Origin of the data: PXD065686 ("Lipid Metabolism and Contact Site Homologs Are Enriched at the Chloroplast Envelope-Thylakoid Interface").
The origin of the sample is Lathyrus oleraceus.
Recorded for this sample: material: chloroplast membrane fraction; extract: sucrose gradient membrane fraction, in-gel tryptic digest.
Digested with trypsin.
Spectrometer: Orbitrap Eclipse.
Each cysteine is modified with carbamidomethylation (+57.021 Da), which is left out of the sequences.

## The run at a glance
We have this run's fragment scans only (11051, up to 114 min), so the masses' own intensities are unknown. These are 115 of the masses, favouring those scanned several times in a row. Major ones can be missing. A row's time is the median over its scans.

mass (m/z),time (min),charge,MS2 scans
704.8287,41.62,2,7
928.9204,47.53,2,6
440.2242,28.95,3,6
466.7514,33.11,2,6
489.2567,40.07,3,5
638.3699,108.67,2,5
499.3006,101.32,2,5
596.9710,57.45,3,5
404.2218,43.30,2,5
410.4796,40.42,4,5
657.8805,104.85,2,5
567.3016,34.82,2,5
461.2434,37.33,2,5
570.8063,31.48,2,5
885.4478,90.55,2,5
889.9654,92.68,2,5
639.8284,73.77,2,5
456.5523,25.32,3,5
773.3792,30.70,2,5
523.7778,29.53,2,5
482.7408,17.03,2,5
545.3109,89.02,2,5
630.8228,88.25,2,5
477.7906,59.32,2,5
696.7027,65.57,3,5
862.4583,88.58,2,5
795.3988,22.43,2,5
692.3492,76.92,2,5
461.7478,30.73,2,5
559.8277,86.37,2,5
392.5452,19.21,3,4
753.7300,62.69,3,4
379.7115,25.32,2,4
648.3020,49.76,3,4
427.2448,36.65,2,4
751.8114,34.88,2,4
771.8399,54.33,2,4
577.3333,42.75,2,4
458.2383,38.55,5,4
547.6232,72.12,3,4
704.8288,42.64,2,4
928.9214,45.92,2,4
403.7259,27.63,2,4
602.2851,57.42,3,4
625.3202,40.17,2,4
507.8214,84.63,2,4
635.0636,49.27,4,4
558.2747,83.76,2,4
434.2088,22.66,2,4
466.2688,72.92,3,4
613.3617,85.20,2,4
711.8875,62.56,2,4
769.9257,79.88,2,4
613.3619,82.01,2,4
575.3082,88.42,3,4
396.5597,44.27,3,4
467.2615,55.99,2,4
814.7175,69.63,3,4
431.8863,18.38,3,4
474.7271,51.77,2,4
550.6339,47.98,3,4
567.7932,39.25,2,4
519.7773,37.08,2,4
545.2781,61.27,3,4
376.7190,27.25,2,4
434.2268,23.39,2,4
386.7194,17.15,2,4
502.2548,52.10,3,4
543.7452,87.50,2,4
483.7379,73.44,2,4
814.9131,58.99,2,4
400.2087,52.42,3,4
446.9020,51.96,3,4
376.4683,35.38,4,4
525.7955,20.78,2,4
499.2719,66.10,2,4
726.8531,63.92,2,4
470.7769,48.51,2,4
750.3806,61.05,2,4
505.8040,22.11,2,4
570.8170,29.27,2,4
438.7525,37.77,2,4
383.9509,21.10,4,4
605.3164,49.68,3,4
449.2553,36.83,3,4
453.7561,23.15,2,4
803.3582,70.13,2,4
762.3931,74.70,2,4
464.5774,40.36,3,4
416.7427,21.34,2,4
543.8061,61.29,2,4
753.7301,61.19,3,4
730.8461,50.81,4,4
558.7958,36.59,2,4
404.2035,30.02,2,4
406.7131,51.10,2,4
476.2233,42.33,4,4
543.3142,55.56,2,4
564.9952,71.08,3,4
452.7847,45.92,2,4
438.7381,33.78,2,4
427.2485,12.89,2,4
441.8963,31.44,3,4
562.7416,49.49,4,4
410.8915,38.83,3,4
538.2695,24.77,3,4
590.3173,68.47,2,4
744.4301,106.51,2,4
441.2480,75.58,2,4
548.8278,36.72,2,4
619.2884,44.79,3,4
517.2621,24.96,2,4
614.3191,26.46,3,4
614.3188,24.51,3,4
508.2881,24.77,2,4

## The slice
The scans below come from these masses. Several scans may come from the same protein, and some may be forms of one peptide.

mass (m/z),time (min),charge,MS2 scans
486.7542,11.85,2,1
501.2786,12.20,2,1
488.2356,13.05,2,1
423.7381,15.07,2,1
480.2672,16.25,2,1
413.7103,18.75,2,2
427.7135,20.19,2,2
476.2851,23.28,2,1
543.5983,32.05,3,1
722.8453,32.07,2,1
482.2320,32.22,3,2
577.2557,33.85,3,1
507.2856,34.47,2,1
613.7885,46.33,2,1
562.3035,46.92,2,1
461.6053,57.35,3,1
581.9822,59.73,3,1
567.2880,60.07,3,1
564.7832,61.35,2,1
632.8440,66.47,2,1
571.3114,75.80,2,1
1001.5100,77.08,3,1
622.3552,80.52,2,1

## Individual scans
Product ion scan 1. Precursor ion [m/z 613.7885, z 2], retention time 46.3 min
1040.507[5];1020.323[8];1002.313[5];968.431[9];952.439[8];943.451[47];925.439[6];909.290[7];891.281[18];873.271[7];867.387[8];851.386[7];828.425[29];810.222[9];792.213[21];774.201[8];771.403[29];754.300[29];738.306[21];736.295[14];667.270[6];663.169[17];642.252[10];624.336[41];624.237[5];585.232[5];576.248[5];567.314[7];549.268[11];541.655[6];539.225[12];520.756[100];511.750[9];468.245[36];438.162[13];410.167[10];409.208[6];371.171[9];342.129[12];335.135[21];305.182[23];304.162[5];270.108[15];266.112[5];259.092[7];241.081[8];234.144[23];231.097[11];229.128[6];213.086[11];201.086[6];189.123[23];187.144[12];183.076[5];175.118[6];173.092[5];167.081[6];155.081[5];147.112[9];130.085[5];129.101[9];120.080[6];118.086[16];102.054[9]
Likeliest peptide: no confident match

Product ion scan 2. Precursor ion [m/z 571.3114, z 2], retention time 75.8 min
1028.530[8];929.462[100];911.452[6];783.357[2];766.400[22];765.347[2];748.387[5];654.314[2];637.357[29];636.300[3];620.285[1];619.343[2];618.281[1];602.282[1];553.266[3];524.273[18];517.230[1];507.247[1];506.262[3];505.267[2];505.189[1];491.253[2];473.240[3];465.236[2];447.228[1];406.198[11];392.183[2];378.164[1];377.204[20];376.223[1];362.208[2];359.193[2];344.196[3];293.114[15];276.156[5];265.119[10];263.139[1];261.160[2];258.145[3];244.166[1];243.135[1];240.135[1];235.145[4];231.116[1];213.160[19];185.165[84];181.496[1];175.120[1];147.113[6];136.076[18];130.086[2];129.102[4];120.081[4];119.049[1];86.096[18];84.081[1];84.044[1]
Likeliest peptide: LVYELFTEK (prob. 0.99)
Protein: Tripeptidyl-peptidase 2 (KIW84_065364, A0A9D5A9N1)
Identified fragments: 84.044 immonium E-H2O, 84.081 immonium K-NH3, 86.096 immonium L/I, 120.081 immonium F, 129.102 y1-H2O, 130.086 y1-NH3, 136.076 immonium Y, 147.113 y1, 185.165 a2, 213.160 b2, 235.145 internal VY-CO, 243.135 internal EL, 258.145 y2-H2O, 261.160 internal LF, 263.139 internal VY, 265.119 internal YE-CO, 276.156 y2, 293.114 internal YE, 344.196 internal LFT-H2O, 359.193 y3-H2O, 362.208 internal LFT, 376.223 b3, 377.204 y3, 378.164 internal FTE, 392.183 internal VYE, 406.198 internal YEL, 465.236 y7++, 491.253 internal ELFT, 505.267 b4, 506.262 y4-H2O, 507.247 y4-NH3, 524.273 y4, 553.266 internal YELF, 619.343 y5-H2O, 637.357 y5, 748.387 y6-H2O, 766.400 y6, 911.452 y7-H2O, 929.462 y7, 1028.530 y8

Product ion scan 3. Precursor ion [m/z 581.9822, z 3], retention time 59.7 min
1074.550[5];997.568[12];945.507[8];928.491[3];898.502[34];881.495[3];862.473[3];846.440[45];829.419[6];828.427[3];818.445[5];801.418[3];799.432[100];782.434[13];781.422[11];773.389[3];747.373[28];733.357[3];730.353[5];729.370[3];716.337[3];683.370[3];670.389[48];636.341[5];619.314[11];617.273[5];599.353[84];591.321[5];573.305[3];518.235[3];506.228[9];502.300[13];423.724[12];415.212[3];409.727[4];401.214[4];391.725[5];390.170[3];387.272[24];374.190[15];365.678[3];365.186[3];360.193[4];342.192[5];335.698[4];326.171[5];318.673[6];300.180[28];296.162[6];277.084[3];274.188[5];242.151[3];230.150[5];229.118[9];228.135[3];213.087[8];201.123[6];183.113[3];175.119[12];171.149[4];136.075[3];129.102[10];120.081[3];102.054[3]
Likeliest peptide: TKEM(ox)IQVVEAPDIVR (prob. 0.99)
Protein: Plastid-lipid-associated protein 8 (KIW84_060874, A0A9D4W436)
Identified fragments: 102.054 immonium E, 175.119 y1, 201.123 internal VE-CO, 213.087 internal PD, 228.135 internal QV, 229.118 internal VE, 230.150 b2, 242.151 internal IQ, 274.188 y2, 277.084 internal EM(ox), 300.180 y5++, 326.171 internal PDI, 335.698 y6++, 365.186 b6-H2O++, 365.678 b6-NH3++, 374.190 b6++, 387.272 y3, 390.170 internal EM(ox)I, 415.212 b7-NH3++, 423.724 b7++, 502.300 y4, 506.228 b4, 591.321 a5, 599.353 y5, 619.314 b5, 670.389 y6, 683.370 b6-CH4SO, 730.353 b6-NH3, 747.373 b6, 781.422 y7-H2O, 799.432 y7, 818.445 a7, 828.427 b7-H2O, 829.419 b7-NH3, 846.440 b7, 898.502 y8, 928.491 b8-NH3, 945.507 b8, 997.568 y9, 1074.550 b9

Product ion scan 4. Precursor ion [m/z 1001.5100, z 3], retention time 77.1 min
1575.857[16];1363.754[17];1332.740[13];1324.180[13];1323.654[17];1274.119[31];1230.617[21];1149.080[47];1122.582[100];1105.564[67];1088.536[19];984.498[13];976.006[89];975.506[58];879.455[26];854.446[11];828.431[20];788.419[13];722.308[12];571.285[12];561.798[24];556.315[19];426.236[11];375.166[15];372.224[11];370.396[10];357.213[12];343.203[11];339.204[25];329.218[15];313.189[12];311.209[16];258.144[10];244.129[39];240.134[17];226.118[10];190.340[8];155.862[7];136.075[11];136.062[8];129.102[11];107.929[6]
Likeliest peptide: LGSVVSYSPYPNYPDLKPPSSPTPSKPQ (prob. 0.90)
Protein: Rhodanese-like domain-containing protein 4A, chloroplastic (KIW84_033341, A0A9D4Y122)
Identified fragments: 136.075 immonium Y, 226.118 y2-H2O, 240.134 b3-H2O, 244.129 y2, 258.144 b3, 313.189 internal PSK, 329.218 a4, 339.204 b4-H2O, 357.213 b4, 372.224 y3, 375.166 internal YPN, 556.315 y5, 561.798 y11++, 788.419 y15++, 975.506 y18++, 976.006 y18++ isotope, 1105.564 y20++, 1122.582 y11, 1149.080 y21++, 1230.617 y22++, 1274.119 y23++, 1323.654 y24++, 1363.754 y13, 1575.857 y15

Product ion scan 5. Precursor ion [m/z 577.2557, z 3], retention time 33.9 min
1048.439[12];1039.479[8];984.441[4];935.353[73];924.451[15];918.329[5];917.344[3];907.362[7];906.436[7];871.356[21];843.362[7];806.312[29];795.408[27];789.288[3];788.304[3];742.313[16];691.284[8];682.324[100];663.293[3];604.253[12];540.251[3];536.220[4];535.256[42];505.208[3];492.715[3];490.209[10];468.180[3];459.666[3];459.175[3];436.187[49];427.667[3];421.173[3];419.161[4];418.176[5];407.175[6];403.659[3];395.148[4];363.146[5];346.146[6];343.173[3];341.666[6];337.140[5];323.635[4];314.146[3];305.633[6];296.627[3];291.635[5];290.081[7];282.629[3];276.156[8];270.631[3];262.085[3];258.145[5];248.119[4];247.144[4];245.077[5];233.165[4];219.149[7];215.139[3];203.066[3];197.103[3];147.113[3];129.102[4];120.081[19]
Likeliest peptide: GREM(ox)NSDEIFVCEK (prob. 0.99)
Protein: Uncharacterized protein (KIW84_063753, A0A9D4WAC1)
Identified fragments: 120.081 immonium F, 129.102 y1-H2O, 147.113 y1, 197.103 b2-NH3, 203.066 internal SD, 219.149 internal FV-CO, 245.077 internal DE, 247.144 internal FV, 258.145 y2-H2O, 262.085 internal M(ox)N, 276.156 y2, 290.081 internal CE, 337.140 b6-H2O++, 341.666 y5++, 343.173 b3, 346.146 b6++, 395.148 b7-NH3++, 403.659 b7++, 407.175 internal FVC, 418.176 y3-H2O, 419.161 y3-NH3, 436.187 y3, 459.175 b8-H2O++, 459.666 b8-NH3++, 468.180 b8++, 490.209 b4, 535.256 y4, 536.220 internal FVCE, 540.251 b5-CH4SO, 604.253 b5, 663.293 a6, 682.324 y5, 691.284 b6, 742.313 b7-CH4SO, 788.304 b7-H2O, 789.288 b7-NH3, 795.408 y6, 806.312 b7, 871.356 b8-CH4SO, 906.436 y7-H2O, 907.362 a8, 917.344 b8-H2O, 918.329 b8-NH3, 924.451 y7, 935.353 b8, 984.441 b9-CH4SO, 1039.479 y8, 1048.439 b9

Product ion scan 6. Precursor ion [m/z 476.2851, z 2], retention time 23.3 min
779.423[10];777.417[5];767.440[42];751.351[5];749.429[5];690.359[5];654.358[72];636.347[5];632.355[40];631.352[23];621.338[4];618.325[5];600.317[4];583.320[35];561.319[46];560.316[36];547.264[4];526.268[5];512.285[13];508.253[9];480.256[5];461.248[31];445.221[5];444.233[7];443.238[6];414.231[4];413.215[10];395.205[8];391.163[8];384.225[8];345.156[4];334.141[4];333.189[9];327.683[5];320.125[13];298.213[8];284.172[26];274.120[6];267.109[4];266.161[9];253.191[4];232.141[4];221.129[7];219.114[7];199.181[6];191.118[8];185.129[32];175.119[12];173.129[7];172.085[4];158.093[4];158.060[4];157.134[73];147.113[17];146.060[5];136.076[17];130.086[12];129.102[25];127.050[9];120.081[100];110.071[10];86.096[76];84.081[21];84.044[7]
Likeliest peptide: ALIAAVEHK (prob. 0.99)
Protein: Tripeptidyl-peptidase 2 (KIW84_065364, A0A9D5A9N1)
Identified fragments: 84.044 immonium E-H2O, 84.081 immonium K-NH3, 86.096 immonium L/I, 110.071 immonium H, 129.102 y1-H2O, 130.086 y1-NH3, 147.113 y1, 157.134 a2, 185.129 b2, 266.161 y2-H2O, 267.109 internal EH, 284.172 y2, 298.213 b3, 327.683 y6++, 384.225 y7++, 395.205 y3-H2O, 413.215 y3, 512.285 y4, 583.320 y5, 636.347 y6-H2O, 654.358 y6, 749.429 y7-H2O, 767.440 y7
Apparently also in the isolation window: GDFAVQTGR [z=2] - 175.119 y1, 232.141 y2, 320.125 b3, 333.189 y3, 391.163 b4, 461.248 y4, 560.316 y5, 631.352 y6

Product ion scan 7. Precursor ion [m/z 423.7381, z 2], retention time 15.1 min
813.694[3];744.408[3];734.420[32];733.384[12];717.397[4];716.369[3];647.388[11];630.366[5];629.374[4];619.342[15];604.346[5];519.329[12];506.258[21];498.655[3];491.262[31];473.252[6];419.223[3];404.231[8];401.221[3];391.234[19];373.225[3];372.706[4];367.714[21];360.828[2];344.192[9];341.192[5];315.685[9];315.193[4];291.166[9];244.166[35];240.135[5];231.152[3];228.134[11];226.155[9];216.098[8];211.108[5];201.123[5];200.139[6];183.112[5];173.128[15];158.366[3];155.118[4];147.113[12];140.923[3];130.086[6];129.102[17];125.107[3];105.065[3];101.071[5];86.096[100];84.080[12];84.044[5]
Likeliest peptide: INISQSGK (prob. 0.99)
Protein: Tripeptidyl-peptidase 2 (KIW84_065364, A0A9D5A9N1)
Identified fragments: 84.044 immonium Q-NH3, 84.080 immonium K-NH3, 86.096 immonium L/I, 101.071 immonium Q, 129.102 y1-H2O, 130.086 y1-NH3, 147.113 y1, 200.139 a2, 211.108 b2-NH3, 228.134 b2, 291.166 y3, 419.223 y4, 506.258 y5, 619.342 y6, 733.384 y7
Apparently also in the isolation window: LSQKFPK [z=2] - 201.123 b2, 244.166 y2, 391.234 y3, 519.329 y4, 604.346 b5, 647.388 y5, 734.420 y6

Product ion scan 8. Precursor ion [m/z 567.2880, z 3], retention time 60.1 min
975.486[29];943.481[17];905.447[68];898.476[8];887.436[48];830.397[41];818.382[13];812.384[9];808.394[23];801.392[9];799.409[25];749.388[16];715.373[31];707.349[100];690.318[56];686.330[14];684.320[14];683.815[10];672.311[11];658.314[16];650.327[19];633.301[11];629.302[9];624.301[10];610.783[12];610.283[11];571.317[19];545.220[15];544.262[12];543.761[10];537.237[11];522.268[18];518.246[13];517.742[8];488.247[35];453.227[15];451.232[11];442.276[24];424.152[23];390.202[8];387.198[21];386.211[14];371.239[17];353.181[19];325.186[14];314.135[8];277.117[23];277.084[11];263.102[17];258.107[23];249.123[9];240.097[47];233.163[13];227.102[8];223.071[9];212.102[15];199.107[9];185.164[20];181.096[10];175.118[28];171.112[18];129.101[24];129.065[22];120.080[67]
Likeliest peptide: ASQEEIVLDGSEAPVR (prob. 0.99)
Protein: Tripeptidyl-peptidase 2 (KIW84_065364, A0A9D5A9N1)
Identified fragments: 175.118 y1, 371.239 y3, 442.276 y4, 545.220 b5, 571.317 y5, 715.373 y7, 812.384 y8-H2O, 830.397 y8, 943.481 y9

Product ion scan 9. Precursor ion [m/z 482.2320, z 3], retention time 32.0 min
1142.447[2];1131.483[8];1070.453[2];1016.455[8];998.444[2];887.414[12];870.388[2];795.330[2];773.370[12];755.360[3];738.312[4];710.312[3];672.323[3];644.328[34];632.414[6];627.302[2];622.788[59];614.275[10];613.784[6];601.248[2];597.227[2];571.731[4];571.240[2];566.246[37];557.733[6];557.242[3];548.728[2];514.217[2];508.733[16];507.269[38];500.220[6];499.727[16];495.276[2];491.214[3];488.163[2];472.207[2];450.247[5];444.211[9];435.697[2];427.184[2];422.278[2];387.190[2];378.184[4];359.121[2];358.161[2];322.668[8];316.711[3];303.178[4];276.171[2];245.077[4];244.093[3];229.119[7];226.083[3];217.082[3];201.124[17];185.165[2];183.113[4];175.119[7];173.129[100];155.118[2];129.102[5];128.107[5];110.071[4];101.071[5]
Likeliest peptide: TVLDENEHGFQR (prob. 0.99)
Protein: Uncharacterized protein (KIW84_040770, A0A9D5AKI6)
Identified fragments: 101.071 immonium Q, 110.071 immonium H, 173.129 a2, 175.119 y1, 183.113 b2-H2O, 201.124 b2, 217.082 internal DE-CO, 226.083 internal EN-H2O, 229.119 internal LD, 244.093 internal EN, 245.077 internal DE, 303.178 y2, 322.668 y5++, 358.161 internal LDE, 359.121 internal DEN, 378.184 y6-H2O++, 387.190 y6++, 435.697 y7-NH3++, 444.211 y7++, 450.247 y3, 472.207 internal LDEN, 488.163 internal DENE, 499.727 y8-H2O++, 500.220 y8-NH3++, 507.269 y4, 508.733 y8++, 557.242 y9-H2O++, 557.733 y9-NH3++, 566.246 y9++, 613.784 y10-H2O++, 614.275 y10-NH3++, 622.788 y10++, 627.302 y5-NH3, 644.328 y5, 672.323 b6, 755.360 y6-H2O, 773.370 y6, 870.388 y7-NH3, 887.414 y7, 998.444 y8-H2O, 1016.455 y8, 1131.483 y9

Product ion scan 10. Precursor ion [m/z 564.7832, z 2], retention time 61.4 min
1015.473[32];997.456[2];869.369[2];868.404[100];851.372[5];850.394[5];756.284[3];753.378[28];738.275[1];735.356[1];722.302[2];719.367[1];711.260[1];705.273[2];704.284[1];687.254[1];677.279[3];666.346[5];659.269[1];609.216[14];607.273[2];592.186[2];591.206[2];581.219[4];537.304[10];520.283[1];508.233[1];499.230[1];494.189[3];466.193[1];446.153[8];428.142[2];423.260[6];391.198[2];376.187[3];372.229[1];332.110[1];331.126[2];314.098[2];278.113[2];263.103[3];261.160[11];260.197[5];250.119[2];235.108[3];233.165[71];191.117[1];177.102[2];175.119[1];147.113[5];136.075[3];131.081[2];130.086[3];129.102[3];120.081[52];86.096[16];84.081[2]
Likeliest peptide: LFDSENYLK (prob. 0.99)
Protein: Uncharacterized protein (KIW84_043268, A0A9D5AUG2)
Identified fragments: 84.081 immonium K-NH3, 86.096 immonium L/I, 120.081 immonium F, 129.102 y1-H2O, 130.086 y1-NH3, 136.075 immonium Y, 147.113 y1, 233.165 a2, 235.108 internal FD-CO, 250.119 internal NY-CO, 260.197 y2, 261.160 b2, 263.103 internal FD, 278.113 internal NY, 314.098 internal DSE-H2O, 331.126 internal SEN, 332.110 internal DSE, 376.187 b3, 391.198 internal NYL, 423.260 y3, 446.153 internal DSEN, 494.189 internal SENY, 499.230 y8-H2O++, 537.304 y4, 666.346 y5, 753.378 y6, 850.394 y7-H2O, 868.404 y7, 869.369 b7, 997.456 y8-H2O, 1015.473 y8

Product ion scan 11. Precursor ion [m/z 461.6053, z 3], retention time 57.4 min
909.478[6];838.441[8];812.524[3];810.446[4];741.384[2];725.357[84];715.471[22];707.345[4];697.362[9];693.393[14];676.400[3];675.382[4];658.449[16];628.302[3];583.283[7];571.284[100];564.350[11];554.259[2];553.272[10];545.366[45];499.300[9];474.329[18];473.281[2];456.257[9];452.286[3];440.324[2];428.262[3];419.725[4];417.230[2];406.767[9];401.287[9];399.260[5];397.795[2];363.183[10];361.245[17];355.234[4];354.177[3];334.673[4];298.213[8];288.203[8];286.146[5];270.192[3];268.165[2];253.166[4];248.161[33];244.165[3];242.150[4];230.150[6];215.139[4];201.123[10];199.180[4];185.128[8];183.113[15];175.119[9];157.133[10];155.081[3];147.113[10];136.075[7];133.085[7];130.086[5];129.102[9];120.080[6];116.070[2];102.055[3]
Likeliest peptide: LRGEDPGLALITK (prob. 0.99)
Protein: transaldolase (KIW84_042157, A0A9D5AMD5)
Identified fragments: 102.055 immonium E, 116.070 y2-NH3++, 129.102 y1-H2O, 130.086 y1-NH3, 147.113 y1, 155.081 internal PG, 157.133 internal LA-CO, 185.128 internal LA, 215.139 internal IT, 230.150 y2-H2O, 242.150 internal GLA, 248.161 y2, 253.166 b2-NH3, 268.165 internal PGL, 270.192 b2, 286.146 b5++, 298.213 internal LAL, 334.673 b6++, 354.177 b7-H2O++, 355.234 internal GLAL, 361.245 y3, 363.183 b7++, 399.260 internal ALIT, 406.767 y8++, 419.725 b8++, 428.262 a4, 452.286 internal PGLAL, 456.257 b4, 474.329 y4, 545.366 y5, 553.272 b5-H2O, 554.259 b5-NH3, 571.284 b5, 658.449 y6, 697.362 a7, 707.345 b7-H2O, 715.471 y7, 725.357 b7, 810.446 a8, 812.524 y8, 838.441 b8, 909.478 b9

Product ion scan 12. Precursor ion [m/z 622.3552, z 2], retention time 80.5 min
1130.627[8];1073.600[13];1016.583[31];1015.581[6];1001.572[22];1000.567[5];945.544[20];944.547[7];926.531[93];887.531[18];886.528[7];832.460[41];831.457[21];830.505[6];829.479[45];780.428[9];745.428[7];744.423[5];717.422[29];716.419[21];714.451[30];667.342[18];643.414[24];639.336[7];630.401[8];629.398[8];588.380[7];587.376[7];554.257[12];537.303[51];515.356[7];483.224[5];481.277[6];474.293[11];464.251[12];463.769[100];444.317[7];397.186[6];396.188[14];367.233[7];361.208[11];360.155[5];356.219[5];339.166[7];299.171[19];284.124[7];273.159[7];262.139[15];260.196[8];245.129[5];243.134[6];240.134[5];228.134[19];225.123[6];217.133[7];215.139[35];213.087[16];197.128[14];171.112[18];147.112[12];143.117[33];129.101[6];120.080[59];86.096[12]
Likeliest peptide: AVFPDAGAAALLK (prob. 0.99)
Protein: DUF1995 domain-containing protein (KIW84_064050, A0A9D5A7L0)
Identified fragments: 86.096 immonium L/I, 120.080 immonium F, 129.101 y1-H2O, 143.117 a2, 147.112 y1, 171.112 b2, 213.087 internal PD, 217.133 internal FP-CO, 245.129 internal FP, 260.196 y2, 284.124 internal PDA, 360.155 internal FPD, 444.317 y4, 463.769 y10++, 515.356 y5, 537.303 y11++, 643.414 y7, 714.451 y8, 829.479 y9, 926.531 y10, 1073.600 y11
Apparently also in the isolation window: ELNGIEILVDK [z=2] - 243.134 b2, 262.139 y2, 361.208 y3, 474.293 y4, 587.376 y5, 716.419 y6, 886.528 y8, 1000.567 y9

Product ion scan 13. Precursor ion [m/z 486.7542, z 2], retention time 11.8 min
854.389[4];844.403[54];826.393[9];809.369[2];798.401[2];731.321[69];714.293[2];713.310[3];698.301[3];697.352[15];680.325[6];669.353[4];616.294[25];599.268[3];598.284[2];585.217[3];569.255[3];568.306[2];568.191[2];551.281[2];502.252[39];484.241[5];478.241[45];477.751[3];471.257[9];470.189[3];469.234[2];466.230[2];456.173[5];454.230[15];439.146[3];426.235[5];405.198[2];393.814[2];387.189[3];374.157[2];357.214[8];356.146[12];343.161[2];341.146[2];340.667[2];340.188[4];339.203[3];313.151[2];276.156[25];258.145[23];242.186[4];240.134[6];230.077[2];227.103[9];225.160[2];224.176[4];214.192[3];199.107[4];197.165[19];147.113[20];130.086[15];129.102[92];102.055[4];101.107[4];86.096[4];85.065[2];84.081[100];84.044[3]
Likeliest peptide: KIDNPEEK (prob. 0.99)
Protein: lactoylglutathione lyase (KIW84_050742, A0A9D4WKA8)
Identified fragments: 84.044 immonium E-H2O, 84.081 immonium K-NH3, 86.096 immonium L/I, 101.107 a1, 102.055 immonium E, 129.102 y1-H2O, 130.086 y1-NH3, 147.113 y1, 199.107 internal PE-CO, 214.192 a2, 224.176 b2-H2O, 225.160 b2-NH3, 227.103 internal PE, 230.077 internal DN, 242.186 b2, 258.145 y2-H2O, 276.156 y2, 339.203 b3-H2O, 340.188 b3-NH3, 340.667 b6-NH3++, 341.146 internal NPE, 343.161 internal IDN, 356.146 internal PEE, 357.214 b3, 387.189 y3-H2O, 405.198 y3, 454.230 b4-NH3, 456.173 internal DNPE, 470.189 internal NPEE, 471.257 b4, 477.751 parent-H2O++, 478.241 parent-NH3++, 484.241 y4-H2O, 502.252 y4, 551.281 b5-NH3, 568.306 b5, 598.284 y5-H2O, 599.268 y5-NH3, 616.294 y5, 669.353 a6, 680.325 b6-NH3, 697.352 b6, 713.310 y6-H2O, 714.293 y6-NH3, 731.321 y6, 798.401 a7, 809.369 b7-NH3, 826.393 b7, 844.403 y7

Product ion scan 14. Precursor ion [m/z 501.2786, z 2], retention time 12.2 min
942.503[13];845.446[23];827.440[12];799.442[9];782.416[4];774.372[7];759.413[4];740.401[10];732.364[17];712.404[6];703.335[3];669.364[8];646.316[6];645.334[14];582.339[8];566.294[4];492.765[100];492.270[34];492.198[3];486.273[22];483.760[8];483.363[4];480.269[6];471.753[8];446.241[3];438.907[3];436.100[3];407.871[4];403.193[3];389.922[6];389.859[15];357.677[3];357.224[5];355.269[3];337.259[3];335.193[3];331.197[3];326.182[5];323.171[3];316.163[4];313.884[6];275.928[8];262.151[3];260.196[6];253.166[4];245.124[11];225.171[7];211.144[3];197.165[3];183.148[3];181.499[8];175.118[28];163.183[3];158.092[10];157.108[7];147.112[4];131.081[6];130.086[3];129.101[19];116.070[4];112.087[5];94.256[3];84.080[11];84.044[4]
Likeliest peptide: RLSPQSASR (prob. 0.99)
Protein: transaldolase (KIW84_042157, A0A9D5AMD5)
Identified fragments: 84.044 immonium Q-NH3, 112.087 immonium R-NH3, 157.108 y1-H2O, 158.092 y1-NH3, 175.118 y1, 245.124 y2-NH3, 253.166 b2-NH3, 262.151 y2, 316.163 y3-NH3, 323.171 y6++, 326.182 b6-H2O++, 335.193 b6++, 357.224 b3, 357.677 y7-H2O++, 403.193 y4-NH3, 492.270 parent-H2O++, 492.765 parent-NH3++, 582.339 b5, 645.334 y6, 669.364 b6, 732.364 y7, 740.401 b7, 799.442 a8, 827.440 b8, 845.446 y8

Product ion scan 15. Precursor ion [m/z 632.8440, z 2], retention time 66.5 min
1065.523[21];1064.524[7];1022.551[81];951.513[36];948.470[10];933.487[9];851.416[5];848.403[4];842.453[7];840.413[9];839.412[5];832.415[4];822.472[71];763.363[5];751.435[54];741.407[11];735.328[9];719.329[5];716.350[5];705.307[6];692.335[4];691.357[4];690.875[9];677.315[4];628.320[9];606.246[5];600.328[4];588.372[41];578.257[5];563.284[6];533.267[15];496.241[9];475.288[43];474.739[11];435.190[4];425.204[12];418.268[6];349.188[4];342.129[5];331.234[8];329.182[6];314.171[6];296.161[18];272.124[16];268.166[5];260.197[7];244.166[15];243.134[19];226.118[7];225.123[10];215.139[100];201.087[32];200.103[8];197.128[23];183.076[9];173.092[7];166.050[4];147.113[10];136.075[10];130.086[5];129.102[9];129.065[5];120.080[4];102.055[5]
Likeliest peptide: EIAEAYLGSAIK (prob. 0.99)
Protein: Mediator of RNA polymerase II transcription subunit 37c (KIW84_031828, A0A9D4XTA7)
Identified fragments: 102.055 a1, 129.102 y1-H2O, 130.086 y1-NH3, 136.075 immonium Y, 147.113 y1, 173.092 internal AE-CO, 183.076 internal AE-H2O, 201.087 internal AE, 215.139 a2, 225.123 b2-H2O, 243.134 b2, 260.197 y2, 272.124 internal AEA, 296.161 b3-H2O, 314.171 b3, 329.182 internal LGSA, 331.234 y3, 418.268 y4, 425.204 b4-H2O, 435.190 internal AEAY, 475.288 y5, 496.241 b5-H2O, 588.372 y6, 677.315 b6, 751.435 y7, 822.472 y8, 951.513 y9, 1022.551 y10

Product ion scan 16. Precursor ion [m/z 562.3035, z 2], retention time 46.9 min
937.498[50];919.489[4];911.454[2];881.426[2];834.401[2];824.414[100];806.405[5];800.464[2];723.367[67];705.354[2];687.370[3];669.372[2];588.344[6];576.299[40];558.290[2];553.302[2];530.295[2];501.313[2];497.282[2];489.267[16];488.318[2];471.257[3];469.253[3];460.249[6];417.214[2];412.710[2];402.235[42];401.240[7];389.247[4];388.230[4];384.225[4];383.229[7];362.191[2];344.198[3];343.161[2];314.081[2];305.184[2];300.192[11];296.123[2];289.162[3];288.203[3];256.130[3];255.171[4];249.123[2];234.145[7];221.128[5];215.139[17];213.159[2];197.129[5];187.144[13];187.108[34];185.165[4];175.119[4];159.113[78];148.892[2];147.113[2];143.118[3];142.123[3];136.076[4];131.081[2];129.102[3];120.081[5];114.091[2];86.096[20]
Likeliest peptide: SVITFSSPASK (prob. 0.99)
Protein: Tripeptidyl-peptidase 2 (KIW84_065364, A0A9D5A9N1)
Identified fragments: 86.096 immonium L/I, 120.081 immonium F, 129.102 y1-H2O, 147.113 y1, 159.113 a2, 185.165 internal VI-CO, 187.108 b2, 187.144 internal IT-CO, 197.129 internal IT-H2O, 213.159 internal VI, 215.139 internal IT, 221.128 internal TF-CO, 234.145 y2, 249.123 internal TF, 256.130 internal SPA, 300.192 b3, 305.184 y3, 343.161 internal SSPA, 362.191 y7++, 383.229 b4-H2O, 384.225 y4-H2O, 401.240 b4, 402.235 y4, 412.710 y8++, 460.249 y9-H2O++, 469.253 y9++, 471.257 y5-H2O, 489.267 y5, 530.295 b5-H2O, 553.302 parent-H2O++, 558.290 y6-H2O, 576.299 y6, 705.354 y7-H2O, 723.367 y7, 806.405 y8-H2O, 824.414 y8, 919.489 y9-H2O, 937.498 y9

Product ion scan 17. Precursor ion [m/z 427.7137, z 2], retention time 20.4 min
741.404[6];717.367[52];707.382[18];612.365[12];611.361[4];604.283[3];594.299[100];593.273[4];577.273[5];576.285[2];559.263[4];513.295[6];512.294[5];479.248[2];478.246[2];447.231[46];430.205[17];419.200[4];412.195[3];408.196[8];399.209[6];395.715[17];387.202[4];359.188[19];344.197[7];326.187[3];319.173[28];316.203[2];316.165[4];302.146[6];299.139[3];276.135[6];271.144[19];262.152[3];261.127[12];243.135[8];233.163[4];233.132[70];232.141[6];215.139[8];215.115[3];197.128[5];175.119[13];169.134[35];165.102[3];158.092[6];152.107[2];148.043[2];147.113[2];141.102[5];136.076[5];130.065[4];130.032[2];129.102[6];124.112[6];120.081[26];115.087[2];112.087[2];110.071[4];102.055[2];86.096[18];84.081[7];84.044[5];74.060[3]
Likeliest peptide: M(ox)LFQSGR (prob. 0.99)
Protein: Tripeptidyl-peptidase 2 (KIW84_065364, A0A9D5A9N1)
Identified fragments: 84.044 immonium Q-NH3, 86.096 immonium L/I, 112.087 immonium R-NH3, 120.081 immonium F, 158.092 y1-NH3, 175.119 y1, 197.128 b2-CH4SO, 215.115 y2-NH3, 232.141 y2, 233.132 a2, 261.127 b2, 276.135 internal FQ, 302.146 y3-NH3, 319.173 y3, 344.197 b3-CH4SO, 395.715 parent-CH4SO++, 408.196 b3, 419.200 parent-NH3++, 430.205 y4-NH3, 447.231 y4, 576.285 y5-H2O, 577.273 y5-NH3, 594.299 y5, 707.382 y6

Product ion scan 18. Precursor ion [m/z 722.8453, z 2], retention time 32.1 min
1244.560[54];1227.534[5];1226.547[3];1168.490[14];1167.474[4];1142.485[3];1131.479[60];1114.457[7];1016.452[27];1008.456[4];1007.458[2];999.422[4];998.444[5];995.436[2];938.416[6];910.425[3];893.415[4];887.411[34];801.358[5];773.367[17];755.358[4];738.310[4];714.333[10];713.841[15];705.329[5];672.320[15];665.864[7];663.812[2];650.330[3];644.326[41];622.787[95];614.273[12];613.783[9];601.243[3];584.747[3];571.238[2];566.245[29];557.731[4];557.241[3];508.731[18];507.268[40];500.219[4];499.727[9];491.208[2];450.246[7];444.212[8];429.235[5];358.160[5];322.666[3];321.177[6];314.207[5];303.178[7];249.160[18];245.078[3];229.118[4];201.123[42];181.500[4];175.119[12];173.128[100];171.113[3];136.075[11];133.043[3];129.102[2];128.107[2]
The same neutral mass as scan 9, in a different charge state and at about the same time. The peaks in common include scan 9's y6, y7, y7++, y8, y8++, y9, y9++ and y10++.
Likeliest peptide: TVLDENEHGFQR (prob. 0.99)
Protein: Uncharacterized protein (KIW84_040770, A0A9D5AKI6)
Identified fragments: 173.128 a2, 175.119 y1, 201.123 b2, 229.118 internal LD, 245.078 internal DE, 303.178 y2, 314.207 b3, 358.160 internal LDE, 429.235 b4, 444.212 y7++, 450.246 y3, 499.727 y8-H2O++, 500.219 y8-NH3++, 507.268 y4, 508.731 y8++, 557.241 y9-H2O++, 557.731 y9-NH3++, 566.245 y9++, 613.783 y10-H2O++, 614.273 y10-NH3++, 622.787 y10++, 644.326 y5, 663.812 y11-NH3++, 672.320 b6, 713.841 parent-H2O++, 714.333 parent-NH3++, 755.358 y6-H2O, 773.367 y6, 801.358 b7, 887.411 y7, 910.425 a8, 938.416 b8, 995.436 b9, 998.444 y8-H2O, 999.422 y8-NH3, 1016.452 y8, 1114.457 y9-NH3, 1131.479 y9, 1226.547 y10-H2O, 1227.534 y10-NH3, 1244.560 y10

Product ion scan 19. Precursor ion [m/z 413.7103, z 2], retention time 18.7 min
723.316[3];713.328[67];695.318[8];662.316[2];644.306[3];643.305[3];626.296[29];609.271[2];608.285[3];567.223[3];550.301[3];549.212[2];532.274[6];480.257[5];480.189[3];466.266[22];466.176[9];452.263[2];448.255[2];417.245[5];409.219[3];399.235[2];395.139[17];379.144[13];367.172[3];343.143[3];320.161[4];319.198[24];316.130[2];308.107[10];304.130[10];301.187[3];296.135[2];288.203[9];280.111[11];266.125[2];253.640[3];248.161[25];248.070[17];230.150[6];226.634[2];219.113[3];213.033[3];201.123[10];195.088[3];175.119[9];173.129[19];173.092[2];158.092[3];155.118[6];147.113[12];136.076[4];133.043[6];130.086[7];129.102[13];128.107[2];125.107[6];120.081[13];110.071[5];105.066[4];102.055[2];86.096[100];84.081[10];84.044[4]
Likeliest peptide: LSCFATK (prob. 0.99)
Protein: transaldolase (KIW84_042157, A0A9D5AMD5)
Identified fragments: 84.081 immonium K-NH3, 86.096 immonium L/I, 120.081 immonium F, 129.102 y1-H2O, 130.086 y1-NH3, 133.043 immonium C(cam), 147.113 y1, 173.092 internal AT, 173.129 a2, 201.123 b2, 219.113 internal FA, 230.150 y2-H2O, 248.070 internal SC, 248.161 y2, 280.111 internal CF-CO, 301.187 y3-H2O, 308.107 internal CF, 319.198 y3, 320.161 internal FAT, 343.143 b3-H2O, 379.144 internal CFA, 395.139 internal SCF, 448.255 y4-H2O, 466.176 internal SCFA, 466.266 y4, 480.189 internal CFAT, 608.285 y5-H2O, 609.271 y5-NH3, 626.296 y5, 695.318 y6-H2O, 713.328 y6

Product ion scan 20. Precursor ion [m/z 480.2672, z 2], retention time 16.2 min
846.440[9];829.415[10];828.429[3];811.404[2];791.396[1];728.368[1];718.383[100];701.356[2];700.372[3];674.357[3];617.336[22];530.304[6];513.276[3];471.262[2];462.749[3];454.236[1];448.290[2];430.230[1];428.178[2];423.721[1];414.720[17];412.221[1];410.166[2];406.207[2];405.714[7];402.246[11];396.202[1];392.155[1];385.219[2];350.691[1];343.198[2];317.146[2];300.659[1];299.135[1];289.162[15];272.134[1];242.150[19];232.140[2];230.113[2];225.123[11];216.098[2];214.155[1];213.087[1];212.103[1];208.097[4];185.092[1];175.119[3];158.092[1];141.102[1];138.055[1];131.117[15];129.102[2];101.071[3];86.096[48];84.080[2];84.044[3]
Likeliest peptide: IQTSQIGGR (prob. 0.99)
Protein: Uncharacterized protein (KIW84_043268, A0A9D5AUG2)
Identified fragments: 84.044 immonium Q-NH3, 86.096 immonium L/I, 101.071 immonium Q, 158.092 y1-NH3, 175.119 y1, 212.103 internal QT-H2O, 214.155 a2, 216.098 internal SQ, 225.123 b2-NH3, 230.113 internal QT, 232.140 y2, 242.150 b2, 272.134 y3-NH3, 289.162 y3, 299.135 internal QTS-H2O, 300.659 y6-NH3++, 317.146 internal QTS, 343.198 b3, 350.691 y7-H2O++, 385.219 y4-NH3, 402.246 y4, 412.221 b4-H2O, 414.720 y8-H2O++, 423.721 y8++, 430.230 b4, 471.262 parent-H2O++, 513.276 y5-NH3, 530.304 y5, 617.336 y6, 700.372 y7-H2O, 701.356 y7-NH3, 718.383 y7, 828.429 y8-H2O, 829.415 y8-NH3, 846.440 y8

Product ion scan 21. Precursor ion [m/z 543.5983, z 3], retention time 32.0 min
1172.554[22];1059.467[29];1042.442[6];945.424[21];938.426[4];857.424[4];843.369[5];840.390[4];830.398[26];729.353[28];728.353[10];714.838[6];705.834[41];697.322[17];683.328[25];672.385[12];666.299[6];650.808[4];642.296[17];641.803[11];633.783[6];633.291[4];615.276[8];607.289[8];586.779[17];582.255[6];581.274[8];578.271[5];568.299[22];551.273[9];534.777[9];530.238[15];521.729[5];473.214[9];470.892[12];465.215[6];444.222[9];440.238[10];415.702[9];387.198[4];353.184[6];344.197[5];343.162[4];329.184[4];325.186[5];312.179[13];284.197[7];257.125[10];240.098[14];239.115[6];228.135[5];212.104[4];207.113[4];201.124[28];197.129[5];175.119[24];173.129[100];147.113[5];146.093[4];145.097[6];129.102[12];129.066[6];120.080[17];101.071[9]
Likeliest peptide: TVQQLNDFDQQHR (prob. 0.99)
Protein: Tripeptidyl-peptidase 2 (KIW84_065364, A0A9D5A9N1)
Identified fragments: 101.071 immonium Q, 120.080 immonium F, 173.129 a2, 175.119 y1, 201.124 b2, 228.135 internal VQ, 257.125 internal QQ, 312.179 y2, 329.184 b3, 343.162 internal LND, 415.702 y6++, 440.238 y3, 473.214 y7++, 521.729 y8-NH3++, 530.238 y8++, 551.273 y4-NH3, 568.299 y4, 578.271 y9-NH3++, 586.779 y9++, 641.803 y10-H2O++, 642.296 y10-NH3++, 650.808 y10++, 666.299 y5-NH3, 683.328 y5, 705.834 y11-H2O++, 714.838 y11++, 830.398 y6, 945.424 y7, 1042.442 y8-NH3, 1059.467 y8, 1172.554 y9

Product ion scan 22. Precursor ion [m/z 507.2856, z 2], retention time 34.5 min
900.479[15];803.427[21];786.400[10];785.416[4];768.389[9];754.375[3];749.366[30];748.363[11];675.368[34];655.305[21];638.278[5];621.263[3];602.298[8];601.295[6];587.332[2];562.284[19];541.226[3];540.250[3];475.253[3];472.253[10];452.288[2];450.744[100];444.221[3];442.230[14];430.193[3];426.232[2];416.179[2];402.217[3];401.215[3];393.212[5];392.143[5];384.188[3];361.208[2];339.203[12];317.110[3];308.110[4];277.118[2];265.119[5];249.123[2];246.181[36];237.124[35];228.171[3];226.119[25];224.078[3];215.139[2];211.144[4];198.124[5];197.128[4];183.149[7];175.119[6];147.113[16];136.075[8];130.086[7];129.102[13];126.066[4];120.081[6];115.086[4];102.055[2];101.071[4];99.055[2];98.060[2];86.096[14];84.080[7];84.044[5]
Likeliest peptide: IPQISNDVK (prob. 0.99)
Protein: Mechanosensitive ion channel MscS domain-containing protein (KIW84_045320, A0A9D4XK46)
Identified fragments: 84.044 immonium Q-NH3, 84.080 immonium K-NH3, 86.096 immonium L/I, 101.071 immonium Q, 129.102 y1-H2O, 130.086 y1-NH3, 147.113 y1, 183.149 a2, 198.124 internal PQ-CO, 211.144 b2, 226.119 internal PQ, 228.171 y2-H2O, 246.181 y2, 317.110 internal SND, 339.203 b3, 361.208 y3, 393.212 y7-H2O++, 402.217 y7++, 416.179 internal SNDV, 426.232 internal PQIS, 430.193 internal ISND, 442.230 y8-NH3++, 450.744 y8++, 452.288 b4, 475.253 y4, 562.284 y5, 655.305 internal PQISND, 675.368 y6, 768.389 b7, 785.416 y7-H2O, 786.400 y7-NH3, 803.427 y7, 900.479 y8
Apparently also in the isolation window: TYFEAPER [z=2] - 175.119 y1, 265.119 b2, 401.215 y3, 472.253 y4, 541.226 b4, 601.295 y5, 748.363 y6

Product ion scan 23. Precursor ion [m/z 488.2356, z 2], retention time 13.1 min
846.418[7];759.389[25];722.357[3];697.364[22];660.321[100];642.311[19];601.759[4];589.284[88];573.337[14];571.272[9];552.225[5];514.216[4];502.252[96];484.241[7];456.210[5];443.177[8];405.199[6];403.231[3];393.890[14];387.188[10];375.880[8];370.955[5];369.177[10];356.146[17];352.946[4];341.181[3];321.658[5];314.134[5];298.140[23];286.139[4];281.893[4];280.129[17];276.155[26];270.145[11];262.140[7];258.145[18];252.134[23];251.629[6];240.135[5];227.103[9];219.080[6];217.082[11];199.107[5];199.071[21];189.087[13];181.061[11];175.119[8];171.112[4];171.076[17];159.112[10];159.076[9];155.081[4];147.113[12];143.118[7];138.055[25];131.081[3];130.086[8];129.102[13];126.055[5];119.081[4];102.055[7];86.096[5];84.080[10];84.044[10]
Likeliest peptide: ESVASPEEK (prob. 0.99)
Protein: transaldolase (KIW84_042157, A0A9D5AMD5)
Identified fragments: 84.044 immonium E-H2O, 84.080 immonium K-NH3, 102.055 a1, 129.102 y1-H2O, 130.086 y1-NH3, 131.081 internal AS-CO, 143.118 internal VA-CO, 147.113 y1, 159.076 internal AS, 171.112 internal VA, 189.087 a2, 199.071 b2-H2O, 199.107 internal PE-CO, 217.082 b2, 227.103 internal PE, 251.629 y4++, 258.145 y2-H2O, 276.155 y2, 286.139 y5-H2O++, 298.140 b3-H2O, 314.134 internal SPE, 321.658 y6-H2O++, 356.146 internal PEE, 369.177 b4-H2O, 387.188 b4, 405.199 y3, 443.177 internal SPEE, 456.210 b5-H2O, 484.241 y4-H2O, 502.252 y4, 571.272 b6, 589.284 y5, 642.311 y6-H2O, 660.321 y6, 759.389 y7, 846.418 y8

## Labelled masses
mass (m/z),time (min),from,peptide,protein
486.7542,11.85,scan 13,KIDNPEEK,lactoylglutathione lyase (A0A9D4WKA8)
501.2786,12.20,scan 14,RLSPQSASR,transaldolase (A0A9D5AMD5)
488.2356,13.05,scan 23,ESVASPEEK,transaldolase (A0A9D5AMD5)
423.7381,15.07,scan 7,INISQSGK,Tripeptidyl-peptidase 2 (A0A9D5A9N1)
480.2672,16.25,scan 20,IQTSQIGGR,Uncharacterized protein (A0A9D5AUG2)
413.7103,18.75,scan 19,LSCFATK,transaldolase (A0A9D5AMD5)
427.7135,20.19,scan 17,M(ox)LFQSGR,Tripeptidyl-peptidase 2 (A0A9D5A9N1)
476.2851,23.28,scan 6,ALIAAVEHK,Tripeptidyl-peptidase 2 (A0A9D5A9N1)
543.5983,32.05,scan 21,TVQQLNDFDQQHR,Tripeptidyl-peptidase 2 (A0A9D5A9N1)
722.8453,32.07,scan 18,TVLDENEHGFQR,Uncharacterized protein (A0A9D5AKI6)
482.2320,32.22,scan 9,TVLDENEHGFQR,Uncharacterized protein (A0A9D5AKI6)
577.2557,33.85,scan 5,GREM(ox)NSDEIFVCEK,Uncharacterized protein (A0A9D4WAC1)
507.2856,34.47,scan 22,IPQISNDVK,Mechanosensitive ion channel MscS domain-containing protein (A0A9D4XK46)
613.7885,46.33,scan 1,unlabelled,-
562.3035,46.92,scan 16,SVITFSSPASK,Tripeptidyl-peptidase 2 (A0A9D5A9N1)
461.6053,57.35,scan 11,LRGEDPGLALITK,transaldolase (A0A9D5AMD5)
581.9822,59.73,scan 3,TKEM(ox)IQVVEAPDIVR,Plastid-lipid-associated protein 8 (A0A9D4W436)
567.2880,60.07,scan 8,ASQEEIVLDGSEAPVR,Tripeptidyl-peptidase 2 (A0A9D5A9N1)
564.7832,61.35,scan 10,LFDSENYLK,Uncharacterized protein (A0A9D5AUG2)
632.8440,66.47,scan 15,EIAEAYLGSAIK,Mediator of RNA polymerase II transcription subunit 37c (A0A9D4XTA7)
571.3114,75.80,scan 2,LVYELFTEK,Tripeptidyl-peptidase 2 (A0A9D5A9N1)
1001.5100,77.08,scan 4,LGSVVSYSPYPNYPDLKPPSSPTPSKPQ,"Rhodanese-like domain-containing protein 4A, chloroplastic (A0A9D4Y122)"
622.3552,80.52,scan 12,AVFPDAGAAALLK,DUF1995 domain-containing protein (A0A9D5A7L0)

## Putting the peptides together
- Scans 2, 6, 7, 8, 16, 17 and 21: 7 peptides of Tripeptidyl-peptidase 2 (KIW84_065364, A0A9D5A9N1). These scans cover residues 219-227, 251-263, 422-430, 636-643, 771-777, 825-835 and 878-893 of its 1397 residues.
- Scans 10 and 20: 2 peptides of Uncharacterized protein (KIW84_043268, A0A9D5AUG2). These scans cover residues 368-376 and 427-435 of its 551 residues.
- Scans 11, 14, 19 and 23: 4 peptides of transaldolase (KIW84_042157, A0A9D5AMD5). These scans cover residues 132-138, 262-274, 320-328 and 334-342 of its 397 residues.